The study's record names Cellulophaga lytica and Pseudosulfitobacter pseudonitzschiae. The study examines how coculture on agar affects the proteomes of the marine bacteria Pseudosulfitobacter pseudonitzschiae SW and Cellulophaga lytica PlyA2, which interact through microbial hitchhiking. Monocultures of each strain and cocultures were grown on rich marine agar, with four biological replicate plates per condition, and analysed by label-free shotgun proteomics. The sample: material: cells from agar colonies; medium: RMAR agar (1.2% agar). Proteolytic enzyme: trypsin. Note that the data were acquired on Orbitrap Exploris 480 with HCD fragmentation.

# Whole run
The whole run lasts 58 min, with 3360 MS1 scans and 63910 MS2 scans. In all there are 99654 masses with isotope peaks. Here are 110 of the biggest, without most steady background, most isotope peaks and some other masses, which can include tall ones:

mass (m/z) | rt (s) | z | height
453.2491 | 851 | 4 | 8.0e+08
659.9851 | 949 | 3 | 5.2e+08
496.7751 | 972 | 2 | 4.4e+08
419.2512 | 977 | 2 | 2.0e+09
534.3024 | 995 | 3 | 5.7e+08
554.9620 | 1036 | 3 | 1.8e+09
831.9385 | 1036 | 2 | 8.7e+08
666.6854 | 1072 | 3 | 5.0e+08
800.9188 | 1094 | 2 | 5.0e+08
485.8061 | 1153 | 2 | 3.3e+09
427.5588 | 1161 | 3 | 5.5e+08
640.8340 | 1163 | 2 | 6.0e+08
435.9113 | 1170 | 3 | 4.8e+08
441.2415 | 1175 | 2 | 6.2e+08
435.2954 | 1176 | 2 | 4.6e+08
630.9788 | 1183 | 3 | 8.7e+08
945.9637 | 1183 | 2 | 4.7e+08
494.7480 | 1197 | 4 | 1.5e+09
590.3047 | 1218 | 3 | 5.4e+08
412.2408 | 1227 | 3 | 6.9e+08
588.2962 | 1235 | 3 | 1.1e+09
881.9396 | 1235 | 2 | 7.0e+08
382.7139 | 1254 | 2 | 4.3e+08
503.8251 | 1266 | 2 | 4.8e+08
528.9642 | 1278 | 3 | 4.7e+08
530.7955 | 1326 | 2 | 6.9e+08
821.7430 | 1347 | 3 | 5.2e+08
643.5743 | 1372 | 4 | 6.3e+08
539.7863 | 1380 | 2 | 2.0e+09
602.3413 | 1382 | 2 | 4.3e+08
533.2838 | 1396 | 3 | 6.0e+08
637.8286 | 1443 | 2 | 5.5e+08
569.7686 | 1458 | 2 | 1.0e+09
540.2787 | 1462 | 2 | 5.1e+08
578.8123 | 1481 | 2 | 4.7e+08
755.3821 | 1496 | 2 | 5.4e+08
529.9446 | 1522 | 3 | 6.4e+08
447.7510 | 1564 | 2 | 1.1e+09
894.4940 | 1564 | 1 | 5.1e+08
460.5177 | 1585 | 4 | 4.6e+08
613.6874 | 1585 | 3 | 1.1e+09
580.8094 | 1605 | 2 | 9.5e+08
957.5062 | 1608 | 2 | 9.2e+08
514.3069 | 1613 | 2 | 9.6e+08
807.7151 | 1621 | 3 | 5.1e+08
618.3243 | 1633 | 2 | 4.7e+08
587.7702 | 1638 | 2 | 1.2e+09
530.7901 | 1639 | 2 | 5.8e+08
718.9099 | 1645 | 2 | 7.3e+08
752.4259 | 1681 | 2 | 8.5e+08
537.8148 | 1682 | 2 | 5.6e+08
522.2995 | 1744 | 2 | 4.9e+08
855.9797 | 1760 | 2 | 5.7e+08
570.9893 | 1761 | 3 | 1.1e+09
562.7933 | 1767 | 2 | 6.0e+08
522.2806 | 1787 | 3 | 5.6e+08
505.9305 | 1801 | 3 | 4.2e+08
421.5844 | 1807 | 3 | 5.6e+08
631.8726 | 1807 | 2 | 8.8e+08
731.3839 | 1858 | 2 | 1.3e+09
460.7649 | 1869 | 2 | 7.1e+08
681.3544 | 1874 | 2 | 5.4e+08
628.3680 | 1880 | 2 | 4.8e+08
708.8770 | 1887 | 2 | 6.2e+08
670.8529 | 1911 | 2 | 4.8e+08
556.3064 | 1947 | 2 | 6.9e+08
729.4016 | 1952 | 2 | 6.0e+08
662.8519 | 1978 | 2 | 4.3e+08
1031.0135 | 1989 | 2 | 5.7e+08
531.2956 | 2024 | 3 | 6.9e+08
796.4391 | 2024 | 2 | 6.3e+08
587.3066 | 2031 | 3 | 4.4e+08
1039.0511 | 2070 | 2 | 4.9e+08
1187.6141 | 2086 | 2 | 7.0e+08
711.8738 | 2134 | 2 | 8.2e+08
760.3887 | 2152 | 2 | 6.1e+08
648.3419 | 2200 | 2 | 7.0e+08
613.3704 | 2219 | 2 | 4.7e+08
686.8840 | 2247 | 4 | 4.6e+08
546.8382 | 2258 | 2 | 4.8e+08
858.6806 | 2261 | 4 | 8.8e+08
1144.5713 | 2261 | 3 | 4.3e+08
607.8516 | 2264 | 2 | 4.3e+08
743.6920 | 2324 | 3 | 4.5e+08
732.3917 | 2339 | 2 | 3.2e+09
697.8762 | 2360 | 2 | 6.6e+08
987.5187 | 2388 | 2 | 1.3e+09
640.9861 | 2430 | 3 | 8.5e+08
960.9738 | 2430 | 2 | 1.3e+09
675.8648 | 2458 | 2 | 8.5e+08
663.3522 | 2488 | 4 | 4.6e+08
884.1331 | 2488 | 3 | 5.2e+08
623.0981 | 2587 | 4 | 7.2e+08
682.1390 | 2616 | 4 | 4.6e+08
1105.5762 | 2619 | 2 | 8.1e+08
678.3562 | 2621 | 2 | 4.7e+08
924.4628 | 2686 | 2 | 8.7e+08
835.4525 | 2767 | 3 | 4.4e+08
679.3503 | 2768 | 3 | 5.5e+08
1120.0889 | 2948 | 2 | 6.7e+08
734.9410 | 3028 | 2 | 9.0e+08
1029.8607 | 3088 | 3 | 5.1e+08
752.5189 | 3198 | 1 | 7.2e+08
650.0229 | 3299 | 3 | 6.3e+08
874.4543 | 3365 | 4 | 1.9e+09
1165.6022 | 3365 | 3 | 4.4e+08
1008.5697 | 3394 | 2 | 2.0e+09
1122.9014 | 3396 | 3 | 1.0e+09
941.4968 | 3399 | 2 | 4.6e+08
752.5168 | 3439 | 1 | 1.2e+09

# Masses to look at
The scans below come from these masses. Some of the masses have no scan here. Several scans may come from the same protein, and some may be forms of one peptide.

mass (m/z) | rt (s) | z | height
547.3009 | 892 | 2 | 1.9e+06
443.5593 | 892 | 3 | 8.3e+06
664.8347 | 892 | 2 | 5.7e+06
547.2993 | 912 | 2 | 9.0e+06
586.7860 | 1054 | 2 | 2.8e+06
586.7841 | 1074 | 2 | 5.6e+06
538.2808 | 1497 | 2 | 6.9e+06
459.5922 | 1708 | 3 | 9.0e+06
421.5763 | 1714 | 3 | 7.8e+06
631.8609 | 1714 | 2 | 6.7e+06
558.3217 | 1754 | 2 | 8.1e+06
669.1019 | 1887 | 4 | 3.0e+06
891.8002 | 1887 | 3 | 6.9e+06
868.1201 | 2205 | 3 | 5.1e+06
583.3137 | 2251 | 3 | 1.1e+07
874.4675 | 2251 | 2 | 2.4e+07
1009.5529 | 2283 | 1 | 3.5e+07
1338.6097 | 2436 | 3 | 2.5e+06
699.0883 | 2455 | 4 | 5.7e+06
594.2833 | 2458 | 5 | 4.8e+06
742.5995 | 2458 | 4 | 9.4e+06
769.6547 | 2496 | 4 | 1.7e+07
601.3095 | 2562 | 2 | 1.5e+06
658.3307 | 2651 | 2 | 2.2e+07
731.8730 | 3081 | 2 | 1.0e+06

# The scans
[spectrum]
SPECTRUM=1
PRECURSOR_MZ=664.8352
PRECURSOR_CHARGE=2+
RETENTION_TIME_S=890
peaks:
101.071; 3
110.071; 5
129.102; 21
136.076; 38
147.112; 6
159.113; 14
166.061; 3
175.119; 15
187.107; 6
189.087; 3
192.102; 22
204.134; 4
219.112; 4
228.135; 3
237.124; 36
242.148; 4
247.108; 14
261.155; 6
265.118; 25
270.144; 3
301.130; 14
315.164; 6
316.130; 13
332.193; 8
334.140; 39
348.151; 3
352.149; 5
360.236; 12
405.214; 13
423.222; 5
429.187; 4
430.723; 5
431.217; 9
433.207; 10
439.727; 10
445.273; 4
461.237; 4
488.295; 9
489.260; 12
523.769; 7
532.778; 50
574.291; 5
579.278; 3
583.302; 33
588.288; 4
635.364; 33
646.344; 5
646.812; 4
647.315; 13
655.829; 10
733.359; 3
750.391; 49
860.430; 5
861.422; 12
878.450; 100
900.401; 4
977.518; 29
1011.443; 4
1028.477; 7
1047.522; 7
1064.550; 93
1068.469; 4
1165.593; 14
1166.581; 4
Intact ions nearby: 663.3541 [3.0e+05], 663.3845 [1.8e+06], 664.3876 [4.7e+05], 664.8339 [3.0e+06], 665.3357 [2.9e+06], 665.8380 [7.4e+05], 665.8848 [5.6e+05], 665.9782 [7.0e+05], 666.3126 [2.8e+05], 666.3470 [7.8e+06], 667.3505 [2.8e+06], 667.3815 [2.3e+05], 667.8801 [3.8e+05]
Proposed sequence: YTSVQDFQGKR (99%)
What each peak is:
ion	m/z
y1	175.119
y3	360.236
y4	488.295
y5	635.364
y6	750.391
y7	878.450
y7^2	439.727
y8	977.518
y8^2	489.260
y9	1064.550
y9^2	532.778
y10	1165.593
y10^2	583.302
b2	265.118
b3	352.149
b5	579.278
y6-17	733.359
y7-17	861.422
y7-18^2	430.723
y7-17^2	431.217
y9-17	1047.522
y9-18^2	523.769
b2-18	247.108
b3-18	334.140
b4-18	433.207
a2	237.124
precursor-18^2	655.829
int. SV-28	159.113
int. SV	187.107
int. TS	189.087
int. VQ	228.135
int. SVQ	315.164
Imm-Q	101.071
Imm-Y	136.076

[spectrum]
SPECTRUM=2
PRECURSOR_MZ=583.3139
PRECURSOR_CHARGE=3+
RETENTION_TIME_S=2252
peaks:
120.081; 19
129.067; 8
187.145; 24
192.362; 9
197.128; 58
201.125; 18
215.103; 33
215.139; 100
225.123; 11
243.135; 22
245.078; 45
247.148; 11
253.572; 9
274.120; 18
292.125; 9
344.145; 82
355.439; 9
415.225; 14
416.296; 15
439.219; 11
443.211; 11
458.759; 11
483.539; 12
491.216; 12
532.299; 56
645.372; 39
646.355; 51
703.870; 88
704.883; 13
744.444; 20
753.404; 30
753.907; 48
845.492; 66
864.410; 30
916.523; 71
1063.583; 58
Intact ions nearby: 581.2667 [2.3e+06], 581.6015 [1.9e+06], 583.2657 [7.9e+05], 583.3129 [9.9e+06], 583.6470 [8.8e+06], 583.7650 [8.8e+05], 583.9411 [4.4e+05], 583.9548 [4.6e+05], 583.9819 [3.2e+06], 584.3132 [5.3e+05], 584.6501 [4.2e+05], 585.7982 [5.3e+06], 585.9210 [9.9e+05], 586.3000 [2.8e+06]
Proposed sequence: EIVDEVFATVNDRIK (99%)
What each peak is:
ion	m/z
y3	416.296
y5	645.372
y6	744.444
y7	845.492
y8	916.523
y8^2	458.759
y9	1063.583
y9^2	532.299
y11^2	646.355
y12^2	703.870
y13^2	753.404
b2	243.135
b2-18	225.123
b4-18	439.219
a2	215.139
int. TV	201.125
int. VD	215.103
int. DE	245.078
int. VDE	344.145
int. DEVF	491.216
Imm-F	120.081
y13^2 M+1	753.907

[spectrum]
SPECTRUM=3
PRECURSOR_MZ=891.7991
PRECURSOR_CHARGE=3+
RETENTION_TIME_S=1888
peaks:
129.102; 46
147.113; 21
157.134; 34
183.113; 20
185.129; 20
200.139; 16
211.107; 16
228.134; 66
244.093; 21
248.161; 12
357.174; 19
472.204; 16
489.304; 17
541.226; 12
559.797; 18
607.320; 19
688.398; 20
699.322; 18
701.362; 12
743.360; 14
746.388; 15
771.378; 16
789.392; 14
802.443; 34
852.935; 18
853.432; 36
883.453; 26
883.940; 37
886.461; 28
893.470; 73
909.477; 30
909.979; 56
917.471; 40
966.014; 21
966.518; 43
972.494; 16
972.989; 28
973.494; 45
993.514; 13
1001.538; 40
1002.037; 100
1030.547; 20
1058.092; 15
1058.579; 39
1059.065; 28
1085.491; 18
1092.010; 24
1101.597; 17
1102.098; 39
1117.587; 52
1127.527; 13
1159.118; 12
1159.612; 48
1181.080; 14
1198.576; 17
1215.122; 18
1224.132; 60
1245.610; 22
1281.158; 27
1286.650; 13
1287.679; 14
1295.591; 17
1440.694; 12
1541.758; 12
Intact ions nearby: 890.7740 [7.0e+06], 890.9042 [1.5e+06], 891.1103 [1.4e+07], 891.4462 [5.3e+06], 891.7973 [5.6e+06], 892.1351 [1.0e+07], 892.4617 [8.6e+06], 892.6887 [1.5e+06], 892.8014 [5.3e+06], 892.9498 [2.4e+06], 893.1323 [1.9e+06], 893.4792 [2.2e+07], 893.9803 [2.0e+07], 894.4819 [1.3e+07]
Proposed sequence: LNEDSIAILKDC[+71.0371]GISIDNGKDQLK (90%)
What each peak is:
ion	m/z
y1	147.113
y6	688.398
y7	802.443
y8	917.471
y9	1030.547
y10	1117.587
y12	1287.679
y15^2	852.935
y16^2	909.477
y17^2	966.014
y18^2	1001.538
y19^2	1058.092
y20^2	1101.597
y21^2	1159.118
b2	228.134
b3	357.174
b4	472.204
b7	743.360
y1-18	129.102
y11-17^2	607.320
y22-17^2	1215.122
b2-17	211.107
b5-18	541.226
a2	200.139
y15^2 M+1	853.432
y16^2 M+1	909.979
y17^2 M+1	966.518
y20^2 M+1	1102.098

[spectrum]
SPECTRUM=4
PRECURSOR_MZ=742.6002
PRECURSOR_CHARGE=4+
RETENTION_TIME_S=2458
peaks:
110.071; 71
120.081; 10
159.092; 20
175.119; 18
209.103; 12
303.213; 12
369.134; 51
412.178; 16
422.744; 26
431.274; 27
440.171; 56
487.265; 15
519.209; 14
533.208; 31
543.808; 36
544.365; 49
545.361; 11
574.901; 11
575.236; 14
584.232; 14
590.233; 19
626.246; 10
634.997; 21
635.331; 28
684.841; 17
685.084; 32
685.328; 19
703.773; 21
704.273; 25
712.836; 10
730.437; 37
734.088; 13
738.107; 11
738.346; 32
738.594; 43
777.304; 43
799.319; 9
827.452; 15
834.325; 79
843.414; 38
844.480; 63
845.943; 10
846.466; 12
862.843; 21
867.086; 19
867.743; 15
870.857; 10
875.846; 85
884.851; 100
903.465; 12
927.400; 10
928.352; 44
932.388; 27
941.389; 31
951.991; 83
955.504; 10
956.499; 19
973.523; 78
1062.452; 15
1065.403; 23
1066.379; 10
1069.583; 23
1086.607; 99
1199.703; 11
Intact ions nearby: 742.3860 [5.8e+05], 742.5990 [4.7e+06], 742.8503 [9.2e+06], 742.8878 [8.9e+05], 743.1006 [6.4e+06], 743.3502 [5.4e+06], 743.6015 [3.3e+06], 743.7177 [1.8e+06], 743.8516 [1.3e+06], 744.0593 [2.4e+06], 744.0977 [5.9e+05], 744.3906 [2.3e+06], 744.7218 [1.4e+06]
Proposed sequence: C[+71.0371]GHAPMMEHPDEFNTILENWLQKR (90%)
What each peak is:
ion	m/z
y1	175.119
y2	303.213
y3	431.274
y5	730.437
y6	844.480
y6^2	422.744
y7	973.523
y7^2	487.265
y8	1086.607
y8^2	543.808
y9	1199.703
y13^2	845.943
y14^2	903.465
y15^2	951.991
y15^3	634.997
y20^3	843.414
y21^3	867.086
b3	369.134
b4	440.171
b8	928.352
b9	1065.403
b9^2	533.208
b12^2	703.773
b13^2	777.304
b14^2	834.325
b15^2	884.851
b15^3	590.233
b16^2	941.389
b18^2	1062.452
y6-17	827.452
y7-18	955.504
y7-17	956.499
y8-17	1069.583
b5-18	519.209
b15-18^2	875.846
b16-18^2	932.388
a4	412.178
precursor-17^4	738.346
int. HA	209.103
int. PMMEH	626.246
Imm-H	110.071
Imm-F	120.081
Imm-W	159.092
y15^3 M+1	635.331
b12^2 M+1	704.273
precursor-17^4 M+1	738.594

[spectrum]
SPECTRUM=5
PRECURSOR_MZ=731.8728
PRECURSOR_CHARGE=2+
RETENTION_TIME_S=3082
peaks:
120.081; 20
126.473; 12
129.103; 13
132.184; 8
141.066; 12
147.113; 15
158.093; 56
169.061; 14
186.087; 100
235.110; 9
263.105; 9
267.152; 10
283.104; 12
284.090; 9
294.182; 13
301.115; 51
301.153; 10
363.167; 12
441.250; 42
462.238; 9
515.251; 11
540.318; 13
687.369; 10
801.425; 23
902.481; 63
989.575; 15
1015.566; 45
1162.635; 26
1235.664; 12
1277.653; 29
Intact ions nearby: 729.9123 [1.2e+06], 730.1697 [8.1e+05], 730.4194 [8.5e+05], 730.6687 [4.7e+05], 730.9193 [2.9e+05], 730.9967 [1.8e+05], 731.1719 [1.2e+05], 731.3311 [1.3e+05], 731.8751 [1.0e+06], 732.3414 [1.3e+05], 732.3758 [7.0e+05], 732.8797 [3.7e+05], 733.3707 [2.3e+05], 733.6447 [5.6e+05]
Proposed sequence: NADFLTNFVFFK (99%)
What each peak is:
ion	m/z
y1	147.113
y2	294.182
y3	441.250
y4	540.318
y6	801.425
y7	902.481
y8	1015.566
y9	1162.635
y10	1277.653
b2	186.087
b3	301.115
y1-18	129.103
b2-17	169.061
b3-18	283.104
b3-17	284.090
a2	158.093
int. DF-28	235.110
int. DF	263.105
int. TNF	363.167
int. TNFV	462.238
Imm-F	120.081

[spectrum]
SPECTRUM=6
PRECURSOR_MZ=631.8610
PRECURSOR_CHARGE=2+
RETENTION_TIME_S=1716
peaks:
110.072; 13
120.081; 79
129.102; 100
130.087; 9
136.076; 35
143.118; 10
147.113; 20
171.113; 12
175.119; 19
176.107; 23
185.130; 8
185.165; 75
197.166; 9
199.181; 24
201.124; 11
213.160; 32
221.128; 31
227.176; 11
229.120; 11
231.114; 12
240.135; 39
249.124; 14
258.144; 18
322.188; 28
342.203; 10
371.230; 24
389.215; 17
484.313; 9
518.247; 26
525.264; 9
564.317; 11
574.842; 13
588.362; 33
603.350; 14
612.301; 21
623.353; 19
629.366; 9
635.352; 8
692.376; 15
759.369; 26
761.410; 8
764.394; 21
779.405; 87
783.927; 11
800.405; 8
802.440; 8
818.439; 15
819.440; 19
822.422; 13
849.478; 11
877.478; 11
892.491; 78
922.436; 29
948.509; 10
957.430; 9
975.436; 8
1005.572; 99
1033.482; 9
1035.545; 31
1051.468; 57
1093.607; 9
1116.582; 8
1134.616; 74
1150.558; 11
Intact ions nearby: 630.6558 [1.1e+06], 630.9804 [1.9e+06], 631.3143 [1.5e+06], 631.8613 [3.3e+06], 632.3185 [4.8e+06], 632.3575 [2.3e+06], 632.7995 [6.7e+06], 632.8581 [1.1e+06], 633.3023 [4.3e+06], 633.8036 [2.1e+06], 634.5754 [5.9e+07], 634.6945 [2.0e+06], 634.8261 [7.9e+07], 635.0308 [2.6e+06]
Proposed sequence: KEILSQLEFR (99%)
What each peak is:
ion	m/z
y1	175.119
y2	322.188
y4	564.317
y5	692.376
y6	779.405
y7	892.491
y8	1005.572
y9	1134.616
b2	258.144
b3	371.230
b4	484.313
b2-18	240.135
precursor-17^2	623.353
Imm-F	120.081
Likely also present: LVEYFSNYTK/2 at m/z 632.32, with y1 147.113, b2 213.160, b3 342.203, y4 525.264, y5 612.301, y6 759.369, y7 922.436, y8 1051.468

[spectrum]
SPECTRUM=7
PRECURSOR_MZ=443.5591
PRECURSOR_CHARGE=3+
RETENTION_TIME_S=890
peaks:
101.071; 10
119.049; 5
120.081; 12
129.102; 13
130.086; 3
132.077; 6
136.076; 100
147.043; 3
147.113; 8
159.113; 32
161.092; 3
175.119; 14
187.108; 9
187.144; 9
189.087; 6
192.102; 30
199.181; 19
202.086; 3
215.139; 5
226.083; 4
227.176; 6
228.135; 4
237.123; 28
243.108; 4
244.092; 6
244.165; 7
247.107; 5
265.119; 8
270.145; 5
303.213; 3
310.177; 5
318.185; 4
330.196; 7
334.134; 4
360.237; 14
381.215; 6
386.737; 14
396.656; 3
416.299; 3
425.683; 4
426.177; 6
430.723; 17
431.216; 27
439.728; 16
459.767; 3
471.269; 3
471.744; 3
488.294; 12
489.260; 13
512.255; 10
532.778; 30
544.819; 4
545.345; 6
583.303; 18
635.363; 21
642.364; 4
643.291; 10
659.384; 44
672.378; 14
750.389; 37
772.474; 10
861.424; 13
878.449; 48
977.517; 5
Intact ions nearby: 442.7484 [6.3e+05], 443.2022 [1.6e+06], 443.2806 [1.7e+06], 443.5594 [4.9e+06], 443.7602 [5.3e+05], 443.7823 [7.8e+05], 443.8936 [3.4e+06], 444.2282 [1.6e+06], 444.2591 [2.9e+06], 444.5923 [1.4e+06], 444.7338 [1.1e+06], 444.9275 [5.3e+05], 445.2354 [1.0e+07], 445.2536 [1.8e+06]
Same neutral mass as scan 1, in a different charge state and at about the same time. The peaks in common include that scan's y5, y6, y7, y7^2, y8, y8^2, y9^2 and y10^2.
Proposed sequence: YTSVQDFQGKR (99%)
What each peak is:
ion	m/z
y1	175.119
y2	303.213
y3	360.237
y4	488.294
y5	635.363
y5^2	318.185
y6	750.389
y7	878.449
y7^2	439.728
y8	977.517
y8^2	489.260
y9^2	532.778
y10^2	583.303
b2	265.119
y4-17	471.269
y7-17	861.424
y7-18^2	430.723
y7-17^2	431.216
b2-18	247.107
a2	237.123
int. SV-28	159.113
int. TS-28	161.092
int. SV	187.108
int. TS	189.087
int. VQ	228.135
int. QD	244.092
Imm-Q	101.071
Imm-F	120.081
Imm-Y	136.076

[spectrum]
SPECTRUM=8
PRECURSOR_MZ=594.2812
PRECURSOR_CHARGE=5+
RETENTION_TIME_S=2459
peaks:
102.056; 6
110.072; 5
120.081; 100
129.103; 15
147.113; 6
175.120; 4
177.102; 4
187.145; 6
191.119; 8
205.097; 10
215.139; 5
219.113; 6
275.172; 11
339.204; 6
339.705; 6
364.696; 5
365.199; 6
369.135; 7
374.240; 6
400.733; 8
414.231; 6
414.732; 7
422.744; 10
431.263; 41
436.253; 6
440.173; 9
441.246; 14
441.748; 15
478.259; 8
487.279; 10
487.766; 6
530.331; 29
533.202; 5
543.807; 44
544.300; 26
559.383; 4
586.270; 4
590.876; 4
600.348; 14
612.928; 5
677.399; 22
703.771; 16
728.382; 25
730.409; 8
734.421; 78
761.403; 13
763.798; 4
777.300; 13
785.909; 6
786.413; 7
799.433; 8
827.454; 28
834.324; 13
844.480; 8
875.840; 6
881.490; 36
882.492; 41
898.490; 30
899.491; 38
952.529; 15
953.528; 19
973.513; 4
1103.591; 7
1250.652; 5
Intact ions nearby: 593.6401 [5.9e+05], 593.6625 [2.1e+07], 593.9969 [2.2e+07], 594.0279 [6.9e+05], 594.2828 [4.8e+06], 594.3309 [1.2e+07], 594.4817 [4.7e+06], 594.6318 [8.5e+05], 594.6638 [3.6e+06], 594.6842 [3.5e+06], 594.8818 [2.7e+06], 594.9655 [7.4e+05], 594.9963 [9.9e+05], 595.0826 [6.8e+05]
Same neutral mass as scan 4, in a different charge state and at about the same time. Shared peaks include that scan's b12^2, b13^2, b14^2, y1, y6, y6^2, y7 and y8^2.
Proposed sequence: C[+71.0371]GHAPMMEHPDEFNTILENWLQKR (90%)
What each peak is:
ion	m/z
y1	175.120
y6	844.480
y6^2	422.744
y7	973.513
y8^2	543.807
y9^2	600.348
b3	369.135
b4	440.173
b9^2	533.202
b12^2	703.771
b13^2	777.300
b14^2	834.324
y6-17	827.454
y6-17^2	414.231
y7-18^2	478.259
b15-18^2	875.840
precursor-17^5	590.876
Imm-E	102.056
Imm-H	110.072
Imm-F	120.081
y6-17^2 M+1	414.732
Likely also present: LKDLEEVAFGFVGVQK/3 at m/z 593.66, with y1 147.113, y2 275.172, y3 374.240, y4 431.263, y5 530.331, y6 677.399, b6 728.382, y7 734.421, y8 881.490, b8 898.490, y9 952.529

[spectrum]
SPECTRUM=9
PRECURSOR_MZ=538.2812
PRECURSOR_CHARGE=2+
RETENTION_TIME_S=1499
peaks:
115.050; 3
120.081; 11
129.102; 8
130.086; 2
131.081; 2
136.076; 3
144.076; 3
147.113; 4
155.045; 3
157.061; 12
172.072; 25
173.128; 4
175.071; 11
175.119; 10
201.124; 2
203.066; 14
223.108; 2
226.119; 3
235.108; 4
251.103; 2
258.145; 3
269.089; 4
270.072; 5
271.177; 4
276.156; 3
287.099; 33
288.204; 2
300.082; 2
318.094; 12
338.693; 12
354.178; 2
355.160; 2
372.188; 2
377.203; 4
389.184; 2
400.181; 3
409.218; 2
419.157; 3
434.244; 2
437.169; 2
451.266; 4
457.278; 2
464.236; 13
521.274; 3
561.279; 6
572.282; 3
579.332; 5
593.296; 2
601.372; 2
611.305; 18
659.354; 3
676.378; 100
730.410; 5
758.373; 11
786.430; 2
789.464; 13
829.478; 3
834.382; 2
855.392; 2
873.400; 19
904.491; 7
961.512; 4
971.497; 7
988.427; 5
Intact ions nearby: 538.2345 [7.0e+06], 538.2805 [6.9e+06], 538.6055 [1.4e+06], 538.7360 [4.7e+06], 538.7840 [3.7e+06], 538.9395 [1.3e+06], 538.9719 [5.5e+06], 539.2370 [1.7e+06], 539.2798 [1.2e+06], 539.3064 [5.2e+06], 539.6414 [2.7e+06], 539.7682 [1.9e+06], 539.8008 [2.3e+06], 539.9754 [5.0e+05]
Proposed sequence: NGDIPQYLR (99%)
What each peak is:
ion	m/z
y1	175.119
y2	288.204
y3	451.266
y4	579.332
y5	676.378
y5^2	338.693
y6	789.464
y7	904.491
y8	961.512
b2	172.072
b3	287.099
b4	400.181
y2-17	271.177
y3-17	434.244
y5-17	659.354
b2-17	155.045
b3-18	269.089
b3-17	270.072
a2	144.076
a4	372.188
int. PQ	226.119
int. PQY	389.184
Imm-Y	136.076
Likely also present: SDDFFSTEK/2 at m/z 538.23, with y1 147.113, b2 203.066, y2 276.156, b3 318.094, y3 377.203, y4 464.236, y5 611.305, y6 758.373, y7 873.400, y8 988.427

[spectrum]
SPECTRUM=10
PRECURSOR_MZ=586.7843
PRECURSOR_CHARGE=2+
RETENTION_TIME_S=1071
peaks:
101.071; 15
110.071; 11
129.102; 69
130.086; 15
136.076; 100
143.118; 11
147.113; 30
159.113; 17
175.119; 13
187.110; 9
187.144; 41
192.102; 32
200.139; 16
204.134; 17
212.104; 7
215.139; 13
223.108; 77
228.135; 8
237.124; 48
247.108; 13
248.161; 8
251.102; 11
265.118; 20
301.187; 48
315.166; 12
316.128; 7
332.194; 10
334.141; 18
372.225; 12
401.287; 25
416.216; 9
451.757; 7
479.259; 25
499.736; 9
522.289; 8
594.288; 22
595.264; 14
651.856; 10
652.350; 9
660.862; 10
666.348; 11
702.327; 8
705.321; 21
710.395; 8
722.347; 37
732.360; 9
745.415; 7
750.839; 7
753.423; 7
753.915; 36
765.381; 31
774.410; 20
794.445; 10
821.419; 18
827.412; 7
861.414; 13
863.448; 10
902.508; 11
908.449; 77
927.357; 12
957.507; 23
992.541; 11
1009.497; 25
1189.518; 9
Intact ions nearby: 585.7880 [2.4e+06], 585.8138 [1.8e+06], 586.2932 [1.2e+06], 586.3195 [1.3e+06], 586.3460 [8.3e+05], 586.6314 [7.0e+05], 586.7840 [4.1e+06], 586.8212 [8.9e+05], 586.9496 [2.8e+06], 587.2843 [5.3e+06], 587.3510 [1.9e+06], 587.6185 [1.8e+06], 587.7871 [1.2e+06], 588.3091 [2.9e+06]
Against scan 7, the neutral mass is about 156.10 Da lighter. Recurring here: scan 7's b2. Shifted by that mass: that scan's y2 to 147.113 (y1 here), y3 to 204.134 (y2 here), y4 to 332.194 (y3 here), y5 to 479.259 (y4 here), y6 to 594.288 (y5 here).
Proposed sequence: YTSVQDFQGK (99%)
What each peak is:
ion	m/z
y1	147.113
y2	204.134
y3	332.194
y4	479.259
y5	594.288
y6	722.347
y7	821.419
y8	908.449
y9	1009.497
b2	265.118
y1-18	129.102
y1-17	130.086
y2-17	187.110
y3-17	315.166
y6-17	705.321
b2-18	247.108
b3-18	334.141
a2	237.124
int. VQ-28	200.139
int. VQ	228.135
int. TSVQ	416.216
Imm-Q	101.071
Imm-Y	136.076

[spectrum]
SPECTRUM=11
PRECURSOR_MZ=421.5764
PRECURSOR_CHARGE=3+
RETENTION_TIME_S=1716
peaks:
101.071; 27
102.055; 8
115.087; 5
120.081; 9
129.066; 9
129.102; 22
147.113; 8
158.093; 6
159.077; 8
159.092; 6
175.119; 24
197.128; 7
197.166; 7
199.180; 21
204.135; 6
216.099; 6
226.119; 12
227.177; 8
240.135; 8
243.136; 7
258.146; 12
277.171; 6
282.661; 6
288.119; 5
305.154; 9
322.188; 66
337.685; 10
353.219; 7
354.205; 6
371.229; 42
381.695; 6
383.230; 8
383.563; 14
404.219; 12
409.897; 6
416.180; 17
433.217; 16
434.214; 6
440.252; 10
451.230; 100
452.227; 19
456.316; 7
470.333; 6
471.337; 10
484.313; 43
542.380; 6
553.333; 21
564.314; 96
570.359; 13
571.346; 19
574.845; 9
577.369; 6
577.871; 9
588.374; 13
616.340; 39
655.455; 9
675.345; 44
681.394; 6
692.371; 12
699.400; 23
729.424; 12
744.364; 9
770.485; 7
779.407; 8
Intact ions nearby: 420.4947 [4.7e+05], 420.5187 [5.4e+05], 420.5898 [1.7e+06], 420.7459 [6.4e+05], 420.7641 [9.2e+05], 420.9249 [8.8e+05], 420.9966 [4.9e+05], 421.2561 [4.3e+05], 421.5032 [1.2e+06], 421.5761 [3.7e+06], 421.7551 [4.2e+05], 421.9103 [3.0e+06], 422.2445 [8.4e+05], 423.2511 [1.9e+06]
Same neutral mass as scan 6, in a different charge state and at about the same time. Recurring here: that scan's b2, b3, b4, y1, y2, y4, y5 and y6.
Proposed sequence: KEILSQLEFR (99%)
What each peak is:
ion	m/z
y1	175.119
y2	322.188
y3	451.230
y3^2	226.119
y4	564.314
y4^2	282.661
y5	692.371
y6	779.407
b2	258.146
b3	371.229
b4	484.313
b5	571.346
b6	699.400
y1-17	158.093
y3-18	433.217
y5-17	675.345
y5-18^2	337.685
y6-17^2	381.695
b2-18	240.135
b3-18	353.219
b3-17	354.205
b5-18	553.333
b5-18^2	277.171
b6-18	681.394
a4	456.316
int. IL-28	199.180
int. SQ	216.099
int. IL	227.177
int. EI	243.136
Imm-Q	101.071
Imm-E	102.055
Imm-F	120.081

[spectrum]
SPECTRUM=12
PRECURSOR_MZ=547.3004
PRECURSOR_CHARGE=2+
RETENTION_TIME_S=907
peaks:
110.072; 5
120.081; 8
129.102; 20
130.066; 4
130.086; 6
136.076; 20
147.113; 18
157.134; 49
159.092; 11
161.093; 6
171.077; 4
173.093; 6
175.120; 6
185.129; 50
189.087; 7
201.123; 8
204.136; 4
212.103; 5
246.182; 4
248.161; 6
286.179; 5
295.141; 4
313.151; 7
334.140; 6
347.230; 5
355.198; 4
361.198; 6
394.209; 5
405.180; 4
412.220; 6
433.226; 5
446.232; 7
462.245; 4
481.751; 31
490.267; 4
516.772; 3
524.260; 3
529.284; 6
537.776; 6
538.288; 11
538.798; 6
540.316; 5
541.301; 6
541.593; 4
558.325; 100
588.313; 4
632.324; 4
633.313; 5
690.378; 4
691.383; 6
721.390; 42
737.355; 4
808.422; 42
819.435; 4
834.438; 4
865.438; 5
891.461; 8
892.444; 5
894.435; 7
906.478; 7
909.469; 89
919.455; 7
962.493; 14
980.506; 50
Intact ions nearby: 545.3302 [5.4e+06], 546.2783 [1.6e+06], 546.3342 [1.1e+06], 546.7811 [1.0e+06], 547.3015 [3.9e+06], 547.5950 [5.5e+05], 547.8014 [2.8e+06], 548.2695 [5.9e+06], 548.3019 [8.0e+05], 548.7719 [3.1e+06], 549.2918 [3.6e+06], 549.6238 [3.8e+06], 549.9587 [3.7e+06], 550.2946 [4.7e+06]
Proposed sequence: IATSYPNTVK (99%)
What each peak is:
ion	m/z
y1	147.113
y2	246.182
y3	347.230
y5	558.325
y6	721.390
y6^2	361.198
y7	808.422
y8	909.469
y9	980.506
b2	185.129
b3	286.179
y1-18	129.102
y1-17	130.086
y5-18	540.316
y5-17	541.301
y8-18	891.461
y8-17	892.444
y8-18^2	446.232
y9-18	962.493
y9-18^2	481.751
b4-18	355.198
a2	157.134
precursor-18^2	538.288
int. TS-28	161.093
int. TS-18	171.077
int. AT	173.093
int. TS	189.087
int. TV	201.123
int. PN	212.103
int. PNT-18	295.141
int. PNT	313.151
int. PNTV	412.220
Imm-Y	136.076

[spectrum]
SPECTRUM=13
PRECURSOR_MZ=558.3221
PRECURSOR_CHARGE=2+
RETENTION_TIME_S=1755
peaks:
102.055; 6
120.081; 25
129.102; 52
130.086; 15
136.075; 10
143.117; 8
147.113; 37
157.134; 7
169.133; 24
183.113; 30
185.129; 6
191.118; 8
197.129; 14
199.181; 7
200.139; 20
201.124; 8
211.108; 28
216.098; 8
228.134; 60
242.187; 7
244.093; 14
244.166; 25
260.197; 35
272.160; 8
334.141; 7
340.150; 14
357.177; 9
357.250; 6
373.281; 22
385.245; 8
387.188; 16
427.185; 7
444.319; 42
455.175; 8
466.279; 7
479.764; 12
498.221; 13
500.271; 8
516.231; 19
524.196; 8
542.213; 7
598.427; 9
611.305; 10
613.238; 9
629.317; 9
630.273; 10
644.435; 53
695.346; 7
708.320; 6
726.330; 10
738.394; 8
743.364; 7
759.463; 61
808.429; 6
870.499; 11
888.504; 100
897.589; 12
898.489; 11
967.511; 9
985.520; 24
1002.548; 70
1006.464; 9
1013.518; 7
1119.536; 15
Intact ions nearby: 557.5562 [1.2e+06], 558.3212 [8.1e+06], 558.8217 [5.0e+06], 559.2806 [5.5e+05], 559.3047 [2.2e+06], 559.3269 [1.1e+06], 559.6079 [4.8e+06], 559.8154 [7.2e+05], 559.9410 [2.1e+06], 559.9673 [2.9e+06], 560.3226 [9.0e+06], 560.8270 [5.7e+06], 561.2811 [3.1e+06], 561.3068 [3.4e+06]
Against scan 3, the neutral mass is about 1557.75 Da lighter. Shared peaks include that scan's b2, b3, b7 and y1.
Proposed sequence: LNEDSIAILK (99%)
What each peak is:
ion	m/z
y1	147.113
y2	260.197
y3	373.281
y4	444.319
y6	644.435
y7	759.463
y8	888.504
y9	1002.548
b2	228.134
b3	357.177
b7	743.364
y1-18	129.102
y1-17	130.086
y2-18	242.187
y8-18	870.499
y9-17	985.520
b2-17	211.108
b3-17	340.150
b4-17	455.175
b5-17	542.213
b7-17	726.330
a2	200.139
int. IA-28	157.134
int. SI-18	183.113
int. IA	185.129
int. SI	201.124
int. NE-28	216.098
int. NE	244.093
int. SIA	272.160
int. SIAI	385.245
int. DSIA	387.188
Imm-E	102.055

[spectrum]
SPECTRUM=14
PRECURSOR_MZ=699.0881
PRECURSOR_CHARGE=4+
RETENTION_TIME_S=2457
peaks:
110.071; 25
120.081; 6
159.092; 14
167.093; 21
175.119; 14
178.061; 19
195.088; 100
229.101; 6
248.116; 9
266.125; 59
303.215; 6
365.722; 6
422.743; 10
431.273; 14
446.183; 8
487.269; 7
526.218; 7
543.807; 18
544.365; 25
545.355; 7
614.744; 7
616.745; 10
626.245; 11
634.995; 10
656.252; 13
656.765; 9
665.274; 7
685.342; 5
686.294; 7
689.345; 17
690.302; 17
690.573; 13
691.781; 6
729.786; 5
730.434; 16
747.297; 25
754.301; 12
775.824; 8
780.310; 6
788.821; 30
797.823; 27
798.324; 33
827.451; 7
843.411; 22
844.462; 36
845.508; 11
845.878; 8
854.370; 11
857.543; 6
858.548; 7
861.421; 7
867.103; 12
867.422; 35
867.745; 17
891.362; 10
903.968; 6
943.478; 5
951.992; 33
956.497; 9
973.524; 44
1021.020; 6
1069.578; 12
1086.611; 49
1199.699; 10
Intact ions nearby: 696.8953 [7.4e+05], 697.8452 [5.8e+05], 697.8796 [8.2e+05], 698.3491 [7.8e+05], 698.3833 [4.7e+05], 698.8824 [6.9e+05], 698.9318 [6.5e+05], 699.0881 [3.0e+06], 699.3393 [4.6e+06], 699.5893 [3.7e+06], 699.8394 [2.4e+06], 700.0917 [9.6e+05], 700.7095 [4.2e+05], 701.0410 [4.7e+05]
Against scan 8, the neutral mass is about 174.05 Da lighter. The peaks in common include scan 8's y1, y6^2, y7 and y8^2. Shifted by that mass, divided by the ion's charge: scan 8's b3 to 195.088 (b2 here), b4 to 266.125 (b3 here), b9^2 to 446.183 (b8^2 here), b12^2 to 616.745 (b11^2 here), b14^2 to 747.297 (b13^2 here).
Proposed sequence: GHAPMMEHPDEFNTILENWLQKR (99%)
What each peak is:
ion	m/z
y1	175.119
y2	303.215
y3	431.273
y5	730.434
y5^2	365.722
y6^2	422.743
y7	973.524
y7^2	487.269
y8	1086.611
y8^2	543.807
y9	1199.699
y15^2	951.992
y15^3	634.995
y20^3	843.411
b2	195.088
b3	266.125
b7	754.301
b8	891.362
b8^2	446.183
b11^2	616.745
b13^2	747.297
b14^2	797.823
b15^2	854.370
y6-17	827.451
y7-17	956.497
y8-17	1069.578
y15-17^2	943.478
b3-18	248.116
b14-18^2	788.821
a2	167.093
int. PM	229.101
int. PMMEH	626.245
Imm-H	110.071
Imm-F	120.081
Imm-W	159.092
b14^2 M+1	798.324

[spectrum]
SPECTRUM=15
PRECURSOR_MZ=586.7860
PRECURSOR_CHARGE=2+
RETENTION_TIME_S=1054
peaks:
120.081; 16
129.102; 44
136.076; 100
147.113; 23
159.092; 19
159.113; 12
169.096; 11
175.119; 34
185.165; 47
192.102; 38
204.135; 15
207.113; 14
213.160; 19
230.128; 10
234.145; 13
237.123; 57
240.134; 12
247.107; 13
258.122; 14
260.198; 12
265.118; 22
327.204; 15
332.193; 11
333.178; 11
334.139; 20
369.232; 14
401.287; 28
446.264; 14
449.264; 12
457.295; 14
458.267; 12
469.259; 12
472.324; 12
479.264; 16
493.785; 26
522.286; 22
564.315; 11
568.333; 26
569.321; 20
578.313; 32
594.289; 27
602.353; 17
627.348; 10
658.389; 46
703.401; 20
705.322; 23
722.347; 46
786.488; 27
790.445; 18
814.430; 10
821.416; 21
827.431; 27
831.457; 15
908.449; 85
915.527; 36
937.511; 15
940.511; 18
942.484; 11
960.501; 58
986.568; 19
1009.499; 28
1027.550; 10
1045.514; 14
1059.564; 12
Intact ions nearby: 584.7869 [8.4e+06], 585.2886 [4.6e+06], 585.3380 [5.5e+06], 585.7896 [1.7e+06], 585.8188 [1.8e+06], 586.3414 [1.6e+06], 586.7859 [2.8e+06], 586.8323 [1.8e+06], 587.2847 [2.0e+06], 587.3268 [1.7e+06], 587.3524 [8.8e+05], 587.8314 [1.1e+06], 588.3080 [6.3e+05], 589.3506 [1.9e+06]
The same precursor as scan 10 and at about the same time. The peaks in common include scan 10's y2, y3, y4, y5, y6, y7, y8 and y9.
Proposed sequence: YTSVQDFQGK (99%)
What each peak is:
ion	m/z
y1	147.113
y2	204.135
y3	332.193
y4	479.264
y5	594.289
y6	722.347
y7	821.416
y8	908.449
y9	1009.499
b2	265.118
y1-18	129.102
y6-17	705.322
b2-18	247.107
b3-18	334.139
a2	237.123
Imm-F	120.081
Imm-Y	136.076
Likely also present: LREIDAELSK/2 at m/z 587.33, with y2 234.145, b5 627.348, b7 827.431, b8 940.511, b9 1027.550

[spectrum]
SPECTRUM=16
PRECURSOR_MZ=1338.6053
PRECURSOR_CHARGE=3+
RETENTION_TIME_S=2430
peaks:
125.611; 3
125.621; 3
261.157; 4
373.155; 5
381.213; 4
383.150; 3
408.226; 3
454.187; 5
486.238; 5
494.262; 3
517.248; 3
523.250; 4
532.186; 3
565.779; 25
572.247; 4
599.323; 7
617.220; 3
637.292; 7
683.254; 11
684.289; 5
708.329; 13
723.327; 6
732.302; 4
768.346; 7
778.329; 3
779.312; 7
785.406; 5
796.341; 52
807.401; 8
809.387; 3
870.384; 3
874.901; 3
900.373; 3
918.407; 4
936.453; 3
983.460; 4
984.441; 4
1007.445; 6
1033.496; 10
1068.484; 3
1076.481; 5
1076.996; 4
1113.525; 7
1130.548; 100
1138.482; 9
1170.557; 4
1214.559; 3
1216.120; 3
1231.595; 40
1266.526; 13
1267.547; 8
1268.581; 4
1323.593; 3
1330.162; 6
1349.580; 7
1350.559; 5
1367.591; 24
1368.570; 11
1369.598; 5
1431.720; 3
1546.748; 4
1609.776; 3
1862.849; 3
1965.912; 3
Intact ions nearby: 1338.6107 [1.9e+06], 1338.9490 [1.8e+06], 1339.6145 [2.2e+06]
Proposed sequence: HNMANDLPNMQTPTC[+71.0371]IIWGEEDTVTPPEVANDFNK with an M+1 precursor (90%)
What each peak is:
ion	m/z
y2	261.157
y3	408.226
y4	523.250
y5	637.292
y6	708.329
y7	807.401
y8	936.453
y9	1033.496
y9^2	517.248
y10	1130.548
y10^2	565.779
y11	1231.595
y13	1431.720
y14	1546.748
b3	383.150
b4	454.187
b6	683.254
b7	796.341
b9	1007.445
b10	1138.482
b11	1266.526
b12	1367.591
b12^2	684.289
b15^2	870.384
b17	1965.912
b17^2	983.460
b18^2	1076.481
y10-17	1113.525
y11-17	1214.559
b7-18	778.329
b7-17	779.312
b12-18	1349.580
b12-17	1350.559
b16-17^2	918.407
a7	768.346
int. PTC[+71.0371]	373.155
int. PTC[+71.0371]I	486.238
int. PPEVA	494.262
int. PNMQT	572.247
int. PTC[+71.0371]II	599.323
int. PTC[+71.0371]IIW	785.406

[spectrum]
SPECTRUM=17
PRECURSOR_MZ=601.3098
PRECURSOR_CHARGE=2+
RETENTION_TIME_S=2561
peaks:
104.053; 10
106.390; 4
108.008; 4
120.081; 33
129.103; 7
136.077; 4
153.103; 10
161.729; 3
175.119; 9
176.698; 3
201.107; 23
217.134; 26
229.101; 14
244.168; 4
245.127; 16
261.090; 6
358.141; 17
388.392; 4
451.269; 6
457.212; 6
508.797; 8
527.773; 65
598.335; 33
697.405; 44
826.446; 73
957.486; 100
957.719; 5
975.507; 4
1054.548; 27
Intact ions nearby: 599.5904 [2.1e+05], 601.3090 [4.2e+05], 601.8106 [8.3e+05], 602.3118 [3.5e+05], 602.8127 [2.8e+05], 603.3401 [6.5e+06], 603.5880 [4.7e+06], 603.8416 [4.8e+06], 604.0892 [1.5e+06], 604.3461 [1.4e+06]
Proposed sequence: FPMEVFYLR (99%)
What each peak is:
ion	m/z
y1	175.119
y3	451.269
y4	598.335
y5	697.405
y6	826.446
y7	957.486
y8	1054.548
y8^2	527.773
b2	245.127
a2	217.134
int. PM-28	201.107
int. PM	229.101
int. ME	261.090
int. PME	358.141
int. PMEV	457.212
Imm-M	104.053
Imm-F	120.081
Imm-Y	136.077

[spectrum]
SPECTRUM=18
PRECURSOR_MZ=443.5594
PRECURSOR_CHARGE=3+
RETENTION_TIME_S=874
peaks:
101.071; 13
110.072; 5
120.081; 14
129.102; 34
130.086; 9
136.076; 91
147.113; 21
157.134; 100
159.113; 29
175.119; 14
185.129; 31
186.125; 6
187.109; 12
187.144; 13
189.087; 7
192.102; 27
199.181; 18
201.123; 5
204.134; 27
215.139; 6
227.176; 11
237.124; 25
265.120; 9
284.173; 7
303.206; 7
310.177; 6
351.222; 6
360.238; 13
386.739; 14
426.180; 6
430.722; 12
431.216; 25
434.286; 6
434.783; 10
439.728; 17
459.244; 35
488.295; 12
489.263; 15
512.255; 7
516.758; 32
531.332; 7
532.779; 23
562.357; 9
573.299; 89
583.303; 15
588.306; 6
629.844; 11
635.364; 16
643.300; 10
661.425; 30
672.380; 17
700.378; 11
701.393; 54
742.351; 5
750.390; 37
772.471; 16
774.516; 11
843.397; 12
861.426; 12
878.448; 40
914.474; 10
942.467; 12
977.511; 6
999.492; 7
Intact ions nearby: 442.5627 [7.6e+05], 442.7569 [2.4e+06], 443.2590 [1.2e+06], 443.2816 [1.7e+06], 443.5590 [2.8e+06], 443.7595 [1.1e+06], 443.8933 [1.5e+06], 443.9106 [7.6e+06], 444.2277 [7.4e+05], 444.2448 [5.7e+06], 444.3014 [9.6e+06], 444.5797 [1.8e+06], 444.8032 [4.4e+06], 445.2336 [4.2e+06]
The same neutral mass as scan 1, in a different charge state and at about the same time. Recurring here: that scan's y5, y6, y7, y7^2, y8, y8^2, y9^2 and y10^2.
Proposed sequence: YTSVQDFQGKR (99%)
What each peak is:
ion	m/z
y1	175.119
y3	360.238
y4	488.295
y5	635.364
y6	750.390
y7	878.448
y7^2	439.728
y8	977.511
y8^2	489.263
y9^2	532.779
y10^2	583.303
b2	265.120
y7-17	861.426
y7-18^2	430.722
y7-17^2	431.216
a2	237.124
Imm-Q	101.071
Imm-F	120.081
Imm-Y	136.076

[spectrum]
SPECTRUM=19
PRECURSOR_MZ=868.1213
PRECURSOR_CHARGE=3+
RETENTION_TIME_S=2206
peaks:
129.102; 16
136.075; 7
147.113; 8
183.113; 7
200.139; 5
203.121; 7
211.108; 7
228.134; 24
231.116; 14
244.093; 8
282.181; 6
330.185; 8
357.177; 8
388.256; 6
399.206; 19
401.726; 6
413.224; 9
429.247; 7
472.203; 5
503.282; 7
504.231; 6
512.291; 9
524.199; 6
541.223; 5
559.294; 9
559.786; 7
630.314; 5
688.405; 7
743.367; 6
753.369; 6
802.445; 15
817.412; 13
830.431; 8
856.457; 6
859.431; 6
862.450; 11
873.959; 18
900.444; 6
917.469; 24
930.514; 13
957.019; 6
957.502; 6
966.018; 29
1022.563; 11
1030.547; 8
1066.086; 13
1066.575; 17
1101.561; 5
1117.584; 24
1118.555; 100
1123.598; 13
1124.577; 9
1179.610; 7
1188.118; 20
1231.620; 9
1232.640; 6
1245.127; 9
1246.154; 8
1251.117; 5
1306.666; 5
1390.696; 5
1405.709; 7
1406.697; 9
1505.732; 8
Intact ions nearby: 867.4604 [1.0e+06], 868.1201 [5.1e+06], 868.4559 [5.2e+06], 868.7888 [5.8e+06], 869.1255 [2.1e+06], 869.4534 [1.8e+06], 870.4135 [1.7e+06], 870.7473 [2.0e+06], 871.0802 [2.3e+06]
Compared with scan 3, the neutral mass is about 71.03 Da lighter. Recurring here: that scan's b4, b7, y1, y6, y7, y8, y9 and y10. Shifted by that mass, divided by the ion's charge: scan 3's y15^2 to 817.412, y16^2 to 873.959, y17^2 to 930.514, y18^2 to 966.018, y19^2 to 1022.563.
Proposed sequence: LNEDSIAILKDCGISIDNGKDQLK (90%)
What each peak is:
ion	m/z
y1	147.113
y3	388.256
y4	503.282
y6	688.405
y7	802.445
y7^2	401.726
y8	917.469
y9	1030.547
y10	1117.584
y10^2	559.294
y13	1390.696
y14	1505.732
y14^2	753.369
y15^2	817.412
y16^2	873.959
y17^2	930.514
y18^2	966.018
y19^2	1022.563
y20^2	1066.086
y21^2	1123.598
y22^2	1188.118
y23^2	1245.127
b2	228.134
b3	357.177
b4	472.203
b7	743.367
b8	856.457
y1-18	129.102
y8-17	900.444
y18-18^2	957.019
y18-17^2	957.502
y22-17^2	1179.610
b2-17	211.108
b5-18	541.223
a2	200.139
precursor-17^3	862.450
int. NE	244.093

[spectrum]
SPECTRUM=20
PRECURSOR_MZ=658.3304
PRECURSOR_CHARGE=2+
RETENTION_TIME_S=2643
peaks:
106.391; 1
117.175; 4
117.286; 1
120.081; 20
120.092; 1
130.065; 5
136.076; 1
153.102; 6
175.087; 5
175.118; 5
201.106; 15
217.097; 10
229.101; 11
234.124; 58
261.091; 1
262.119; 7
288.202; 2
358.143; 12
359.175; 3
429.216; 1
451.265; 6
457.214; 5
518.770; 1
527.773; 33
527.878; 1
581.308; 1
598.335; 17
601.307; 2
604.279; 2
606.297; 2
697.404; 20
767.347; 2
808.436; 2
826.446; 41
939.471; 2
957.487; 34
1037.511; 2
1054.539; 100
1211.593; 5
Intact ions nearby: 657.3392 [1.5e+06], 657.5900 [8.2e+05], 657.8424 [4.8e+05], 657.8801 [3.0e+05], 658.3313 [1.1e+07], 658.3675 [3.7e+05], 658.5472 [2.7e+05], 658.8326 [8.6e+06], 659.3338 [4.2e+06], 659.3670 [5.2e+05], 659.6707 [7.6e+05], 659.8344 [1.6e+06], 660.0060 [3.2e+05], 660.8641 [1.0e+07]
Compared with scan 17, the neutral mass is about 114.04 Da heavier. Shared peaks include scan 17's y1, y3, y4, y5, y6, y7, y8 and y8^2. Moved by the same mass: scan 17's b2 to 359.175 (b3 here).
Proposed sequence: NFPMEVFYLR (99%)
What each peak is:
ion	m/z
y1	175.118
y2	288.202
y3	451.265
y4	598.335
y5	697.404
y6	826.446
y7	957.487
y8	1054.539
y8^2	527.773
y9^2	601.307
b2	262.119
b3	359.175
y4-17	581.308
y6-18	808.436
y7-18	939.471
y8-17	1037.511
y8-18^2	518.770
a2	234.124
int. PM-28	201.106
int. PM	229.101
int. ME	261.091
int. PME	358.143
int. PMEV	457.214
int. PMEVF	604.279
int. PMEVFY	767.347
Imm-F	120.081
Imm-Y	136.076

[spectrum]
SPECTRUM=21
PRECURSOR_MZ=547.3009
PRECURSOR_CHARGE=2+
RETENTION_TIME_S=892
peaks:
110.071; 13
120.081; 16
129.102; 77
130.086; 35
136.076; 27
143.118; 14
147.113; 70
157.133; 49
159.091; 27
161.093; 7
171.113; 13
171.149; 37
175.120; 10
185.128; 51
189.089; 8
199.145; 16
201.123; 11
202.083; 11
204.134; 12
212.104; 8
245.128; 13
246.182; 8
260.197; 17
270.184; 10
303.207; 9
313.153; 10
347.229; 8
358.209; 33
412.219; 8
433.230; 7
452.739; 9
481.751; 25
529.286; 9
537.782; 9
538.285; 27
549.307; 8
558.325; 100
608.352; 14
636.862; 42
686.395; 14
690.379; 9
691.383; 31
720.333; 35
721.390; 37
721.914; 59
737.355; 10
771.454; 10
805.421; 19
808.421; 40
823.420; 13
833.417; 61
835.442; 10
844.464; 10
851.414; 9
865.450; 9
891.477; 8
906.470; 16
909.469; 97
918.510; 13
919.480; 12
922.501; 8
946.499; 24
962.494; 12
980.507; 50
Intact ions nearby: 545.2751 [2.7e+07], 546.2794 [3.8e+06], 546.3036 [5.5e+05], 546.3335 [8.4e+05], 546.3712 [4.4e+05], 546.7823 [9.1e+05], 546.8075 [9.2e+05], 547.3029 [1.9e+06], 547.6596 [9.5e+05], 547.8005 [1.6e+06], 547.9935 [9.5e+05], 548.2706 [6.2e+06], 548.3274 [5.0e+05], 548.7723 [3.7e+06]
The same precursor as scan 12 and at about the same time. Shared peaks include scan 12's y1, y2, y3, y5, y6, y7, y8 and y9.
Proposed sequence: IATSYPNTVK (99%)
What each peak is:
ion	m/z
y1	147.113
y2	246.182
y3	347.229
y5	558.325
y6	721.390
y7	808.421
y8	909.469
y9	980.507
b2	185.128
y1-18	129.102
y1-17	130.086
y9-18	962.494
y9-18^2	481.751
a2	157.133
int. TS-28	161.093
int. TS	189.089
int. TV	201.123
int. PN	212.104
int. PNT	313.153
int. PNTV	412.219
Imm-Y	136.076

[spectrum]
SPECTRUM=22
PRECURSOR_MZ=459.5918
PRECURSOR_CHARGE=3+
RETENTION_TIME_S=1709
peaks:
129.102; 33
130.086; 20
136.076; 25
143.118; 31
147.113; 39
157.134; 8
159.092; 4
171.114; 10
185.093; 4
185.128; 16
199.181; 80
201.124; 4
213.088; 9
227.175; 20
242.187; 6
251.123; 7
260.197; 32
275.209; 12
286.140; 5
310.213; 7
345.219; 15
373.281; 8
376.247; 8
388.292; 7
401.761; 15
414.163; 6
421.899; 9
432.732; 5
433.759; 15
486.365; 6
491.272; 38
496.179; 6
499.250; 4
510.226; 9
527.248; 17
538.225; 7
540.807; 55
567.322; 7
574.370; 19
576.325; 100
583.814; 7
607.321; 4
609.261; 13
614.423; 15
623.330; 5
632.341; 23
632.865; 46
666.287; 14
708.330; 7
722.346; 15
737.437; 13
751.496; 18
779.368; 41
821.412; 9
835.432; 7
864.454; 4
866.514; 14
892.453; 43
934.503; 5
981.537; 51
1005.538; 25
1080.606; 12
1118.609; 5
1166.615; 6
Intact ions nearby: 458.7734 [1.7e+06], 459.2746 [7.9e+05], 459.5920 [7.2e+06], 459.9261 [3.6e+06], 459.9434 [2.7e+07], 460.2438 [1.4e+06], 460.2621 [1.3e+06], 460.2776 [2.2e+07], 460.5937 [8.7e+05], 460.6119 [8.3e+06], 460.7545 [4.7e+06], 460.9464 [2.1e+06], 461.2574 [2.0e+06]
Proposed sequence: LPDSNLYWIKK (99%)
What each peak is:
ion	m/z
y1	147.113
y2	275.209
y3	388.292
y4	574.370
y5	737.437
y9	1166.615
y9^2	583.814
y10^2	632.341
y10^3	421.899
b5	527.248
y1-18	129.102
y1-17	130.086
y10-18^2	623.330
b5-17	510.226
b10-17^2	607.321
a5	499.250
Imm-Y	136.076
Imm-W	159.092

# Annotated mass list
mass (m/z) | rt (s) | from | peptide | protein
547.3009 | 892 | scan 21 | IATSYPNTVK | hisG
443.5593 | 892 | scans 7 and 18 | YTSVQDFQGKR | hisG
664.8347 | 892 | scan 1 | YTSVQDFQGKR | hisG
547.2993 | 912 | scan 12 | IATSYPNTVK | hisG
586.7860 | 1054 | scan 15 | YTSVQDFQGK | hisG
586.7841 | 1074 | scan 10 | YTSVQDFQGK | hisG
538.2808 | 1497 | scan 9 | NGDIPQYLR | hisG
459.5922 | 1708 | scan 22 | LPDSNLYWIKK | Alpha/beta hydrolase fold protein (F0RDS4)
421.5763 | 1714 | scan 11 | KEILSQLEFR | hisG
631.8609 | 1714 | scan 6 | KEILSQLEFR | hisG
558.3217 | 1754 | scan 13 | LNEDSIAILK | hisG
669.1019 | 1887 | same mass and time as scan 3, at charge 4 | LNEDSIAILKDC[+71.0371]GISIDNGKDQLK | hisG
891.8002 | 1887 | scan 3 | LNEDSIAILKDC[+71.0371]GISIDNGKDQLK | hisG
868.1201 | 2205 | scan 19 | LNEDSIAILKDCGISIDNGKDQLK | hisG
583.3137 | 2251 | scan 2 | EIVDEVFATVNDRIK | Alpha/beta hydrolase fold protein (F0RDS4)
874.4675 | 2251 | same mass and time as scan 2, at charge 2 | EIVDEVFATVNDRIK | Alpha/beta hydrolase fold protein (F0RDS4)
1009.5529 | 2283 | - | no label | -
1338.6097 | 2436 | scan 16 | HNMANDLPNMQTPTC[+71.0371]IIWGEEDTVTPPEVANDFNK with an M+1 precursor | Alpha/beta hydrolase fold protein (F0RDS4)
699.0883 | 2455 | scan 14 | GHAPMMEHPDEFNTILENWLQKR | Alpha/beta hydrolase fold protein (F0RDS4)
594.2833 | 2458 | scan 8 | C[+71.0371]GHAPMMEHPDEFNTILENWLQKR | Alpha/beta hydrolase fold protein (F0RDS4)
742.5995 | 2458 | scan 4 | C[+71.0371]GHAPMMEHPDEFNTILENWLQKR | Alpha/beta hydrolase fold protein (F0RDS4)
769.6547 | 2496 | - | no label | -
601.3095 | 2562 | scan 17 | FPMEVFYLR | hisG
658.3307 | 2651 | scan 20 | NFPMEVFYLR | hisG
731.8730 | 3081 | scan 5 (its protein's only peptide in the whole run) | NADFLTNFVFFK | Sulphate transporter (F0RH88) (rests on one peptide)

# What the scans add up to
- Scans 1, 3, 6, 7, 9, 10, 11, 12, 13, 15, 17, 18, 19, 20 and 21: 9 peptides of ATP phosphoribosyltransferase (hisG, F0RCP4). These scans cover residues 14-37, 42-60, 104-124 and 194-203 of its 285 residues.
- Scans 2, 4, 8, 14, 16 and 22: 5 peptides of Alpha/beta hydrolase fold protein (Celly_2013, F0RDS4). These scans cover residues 154-168, 182-216 and 218-252 of its 254 residues.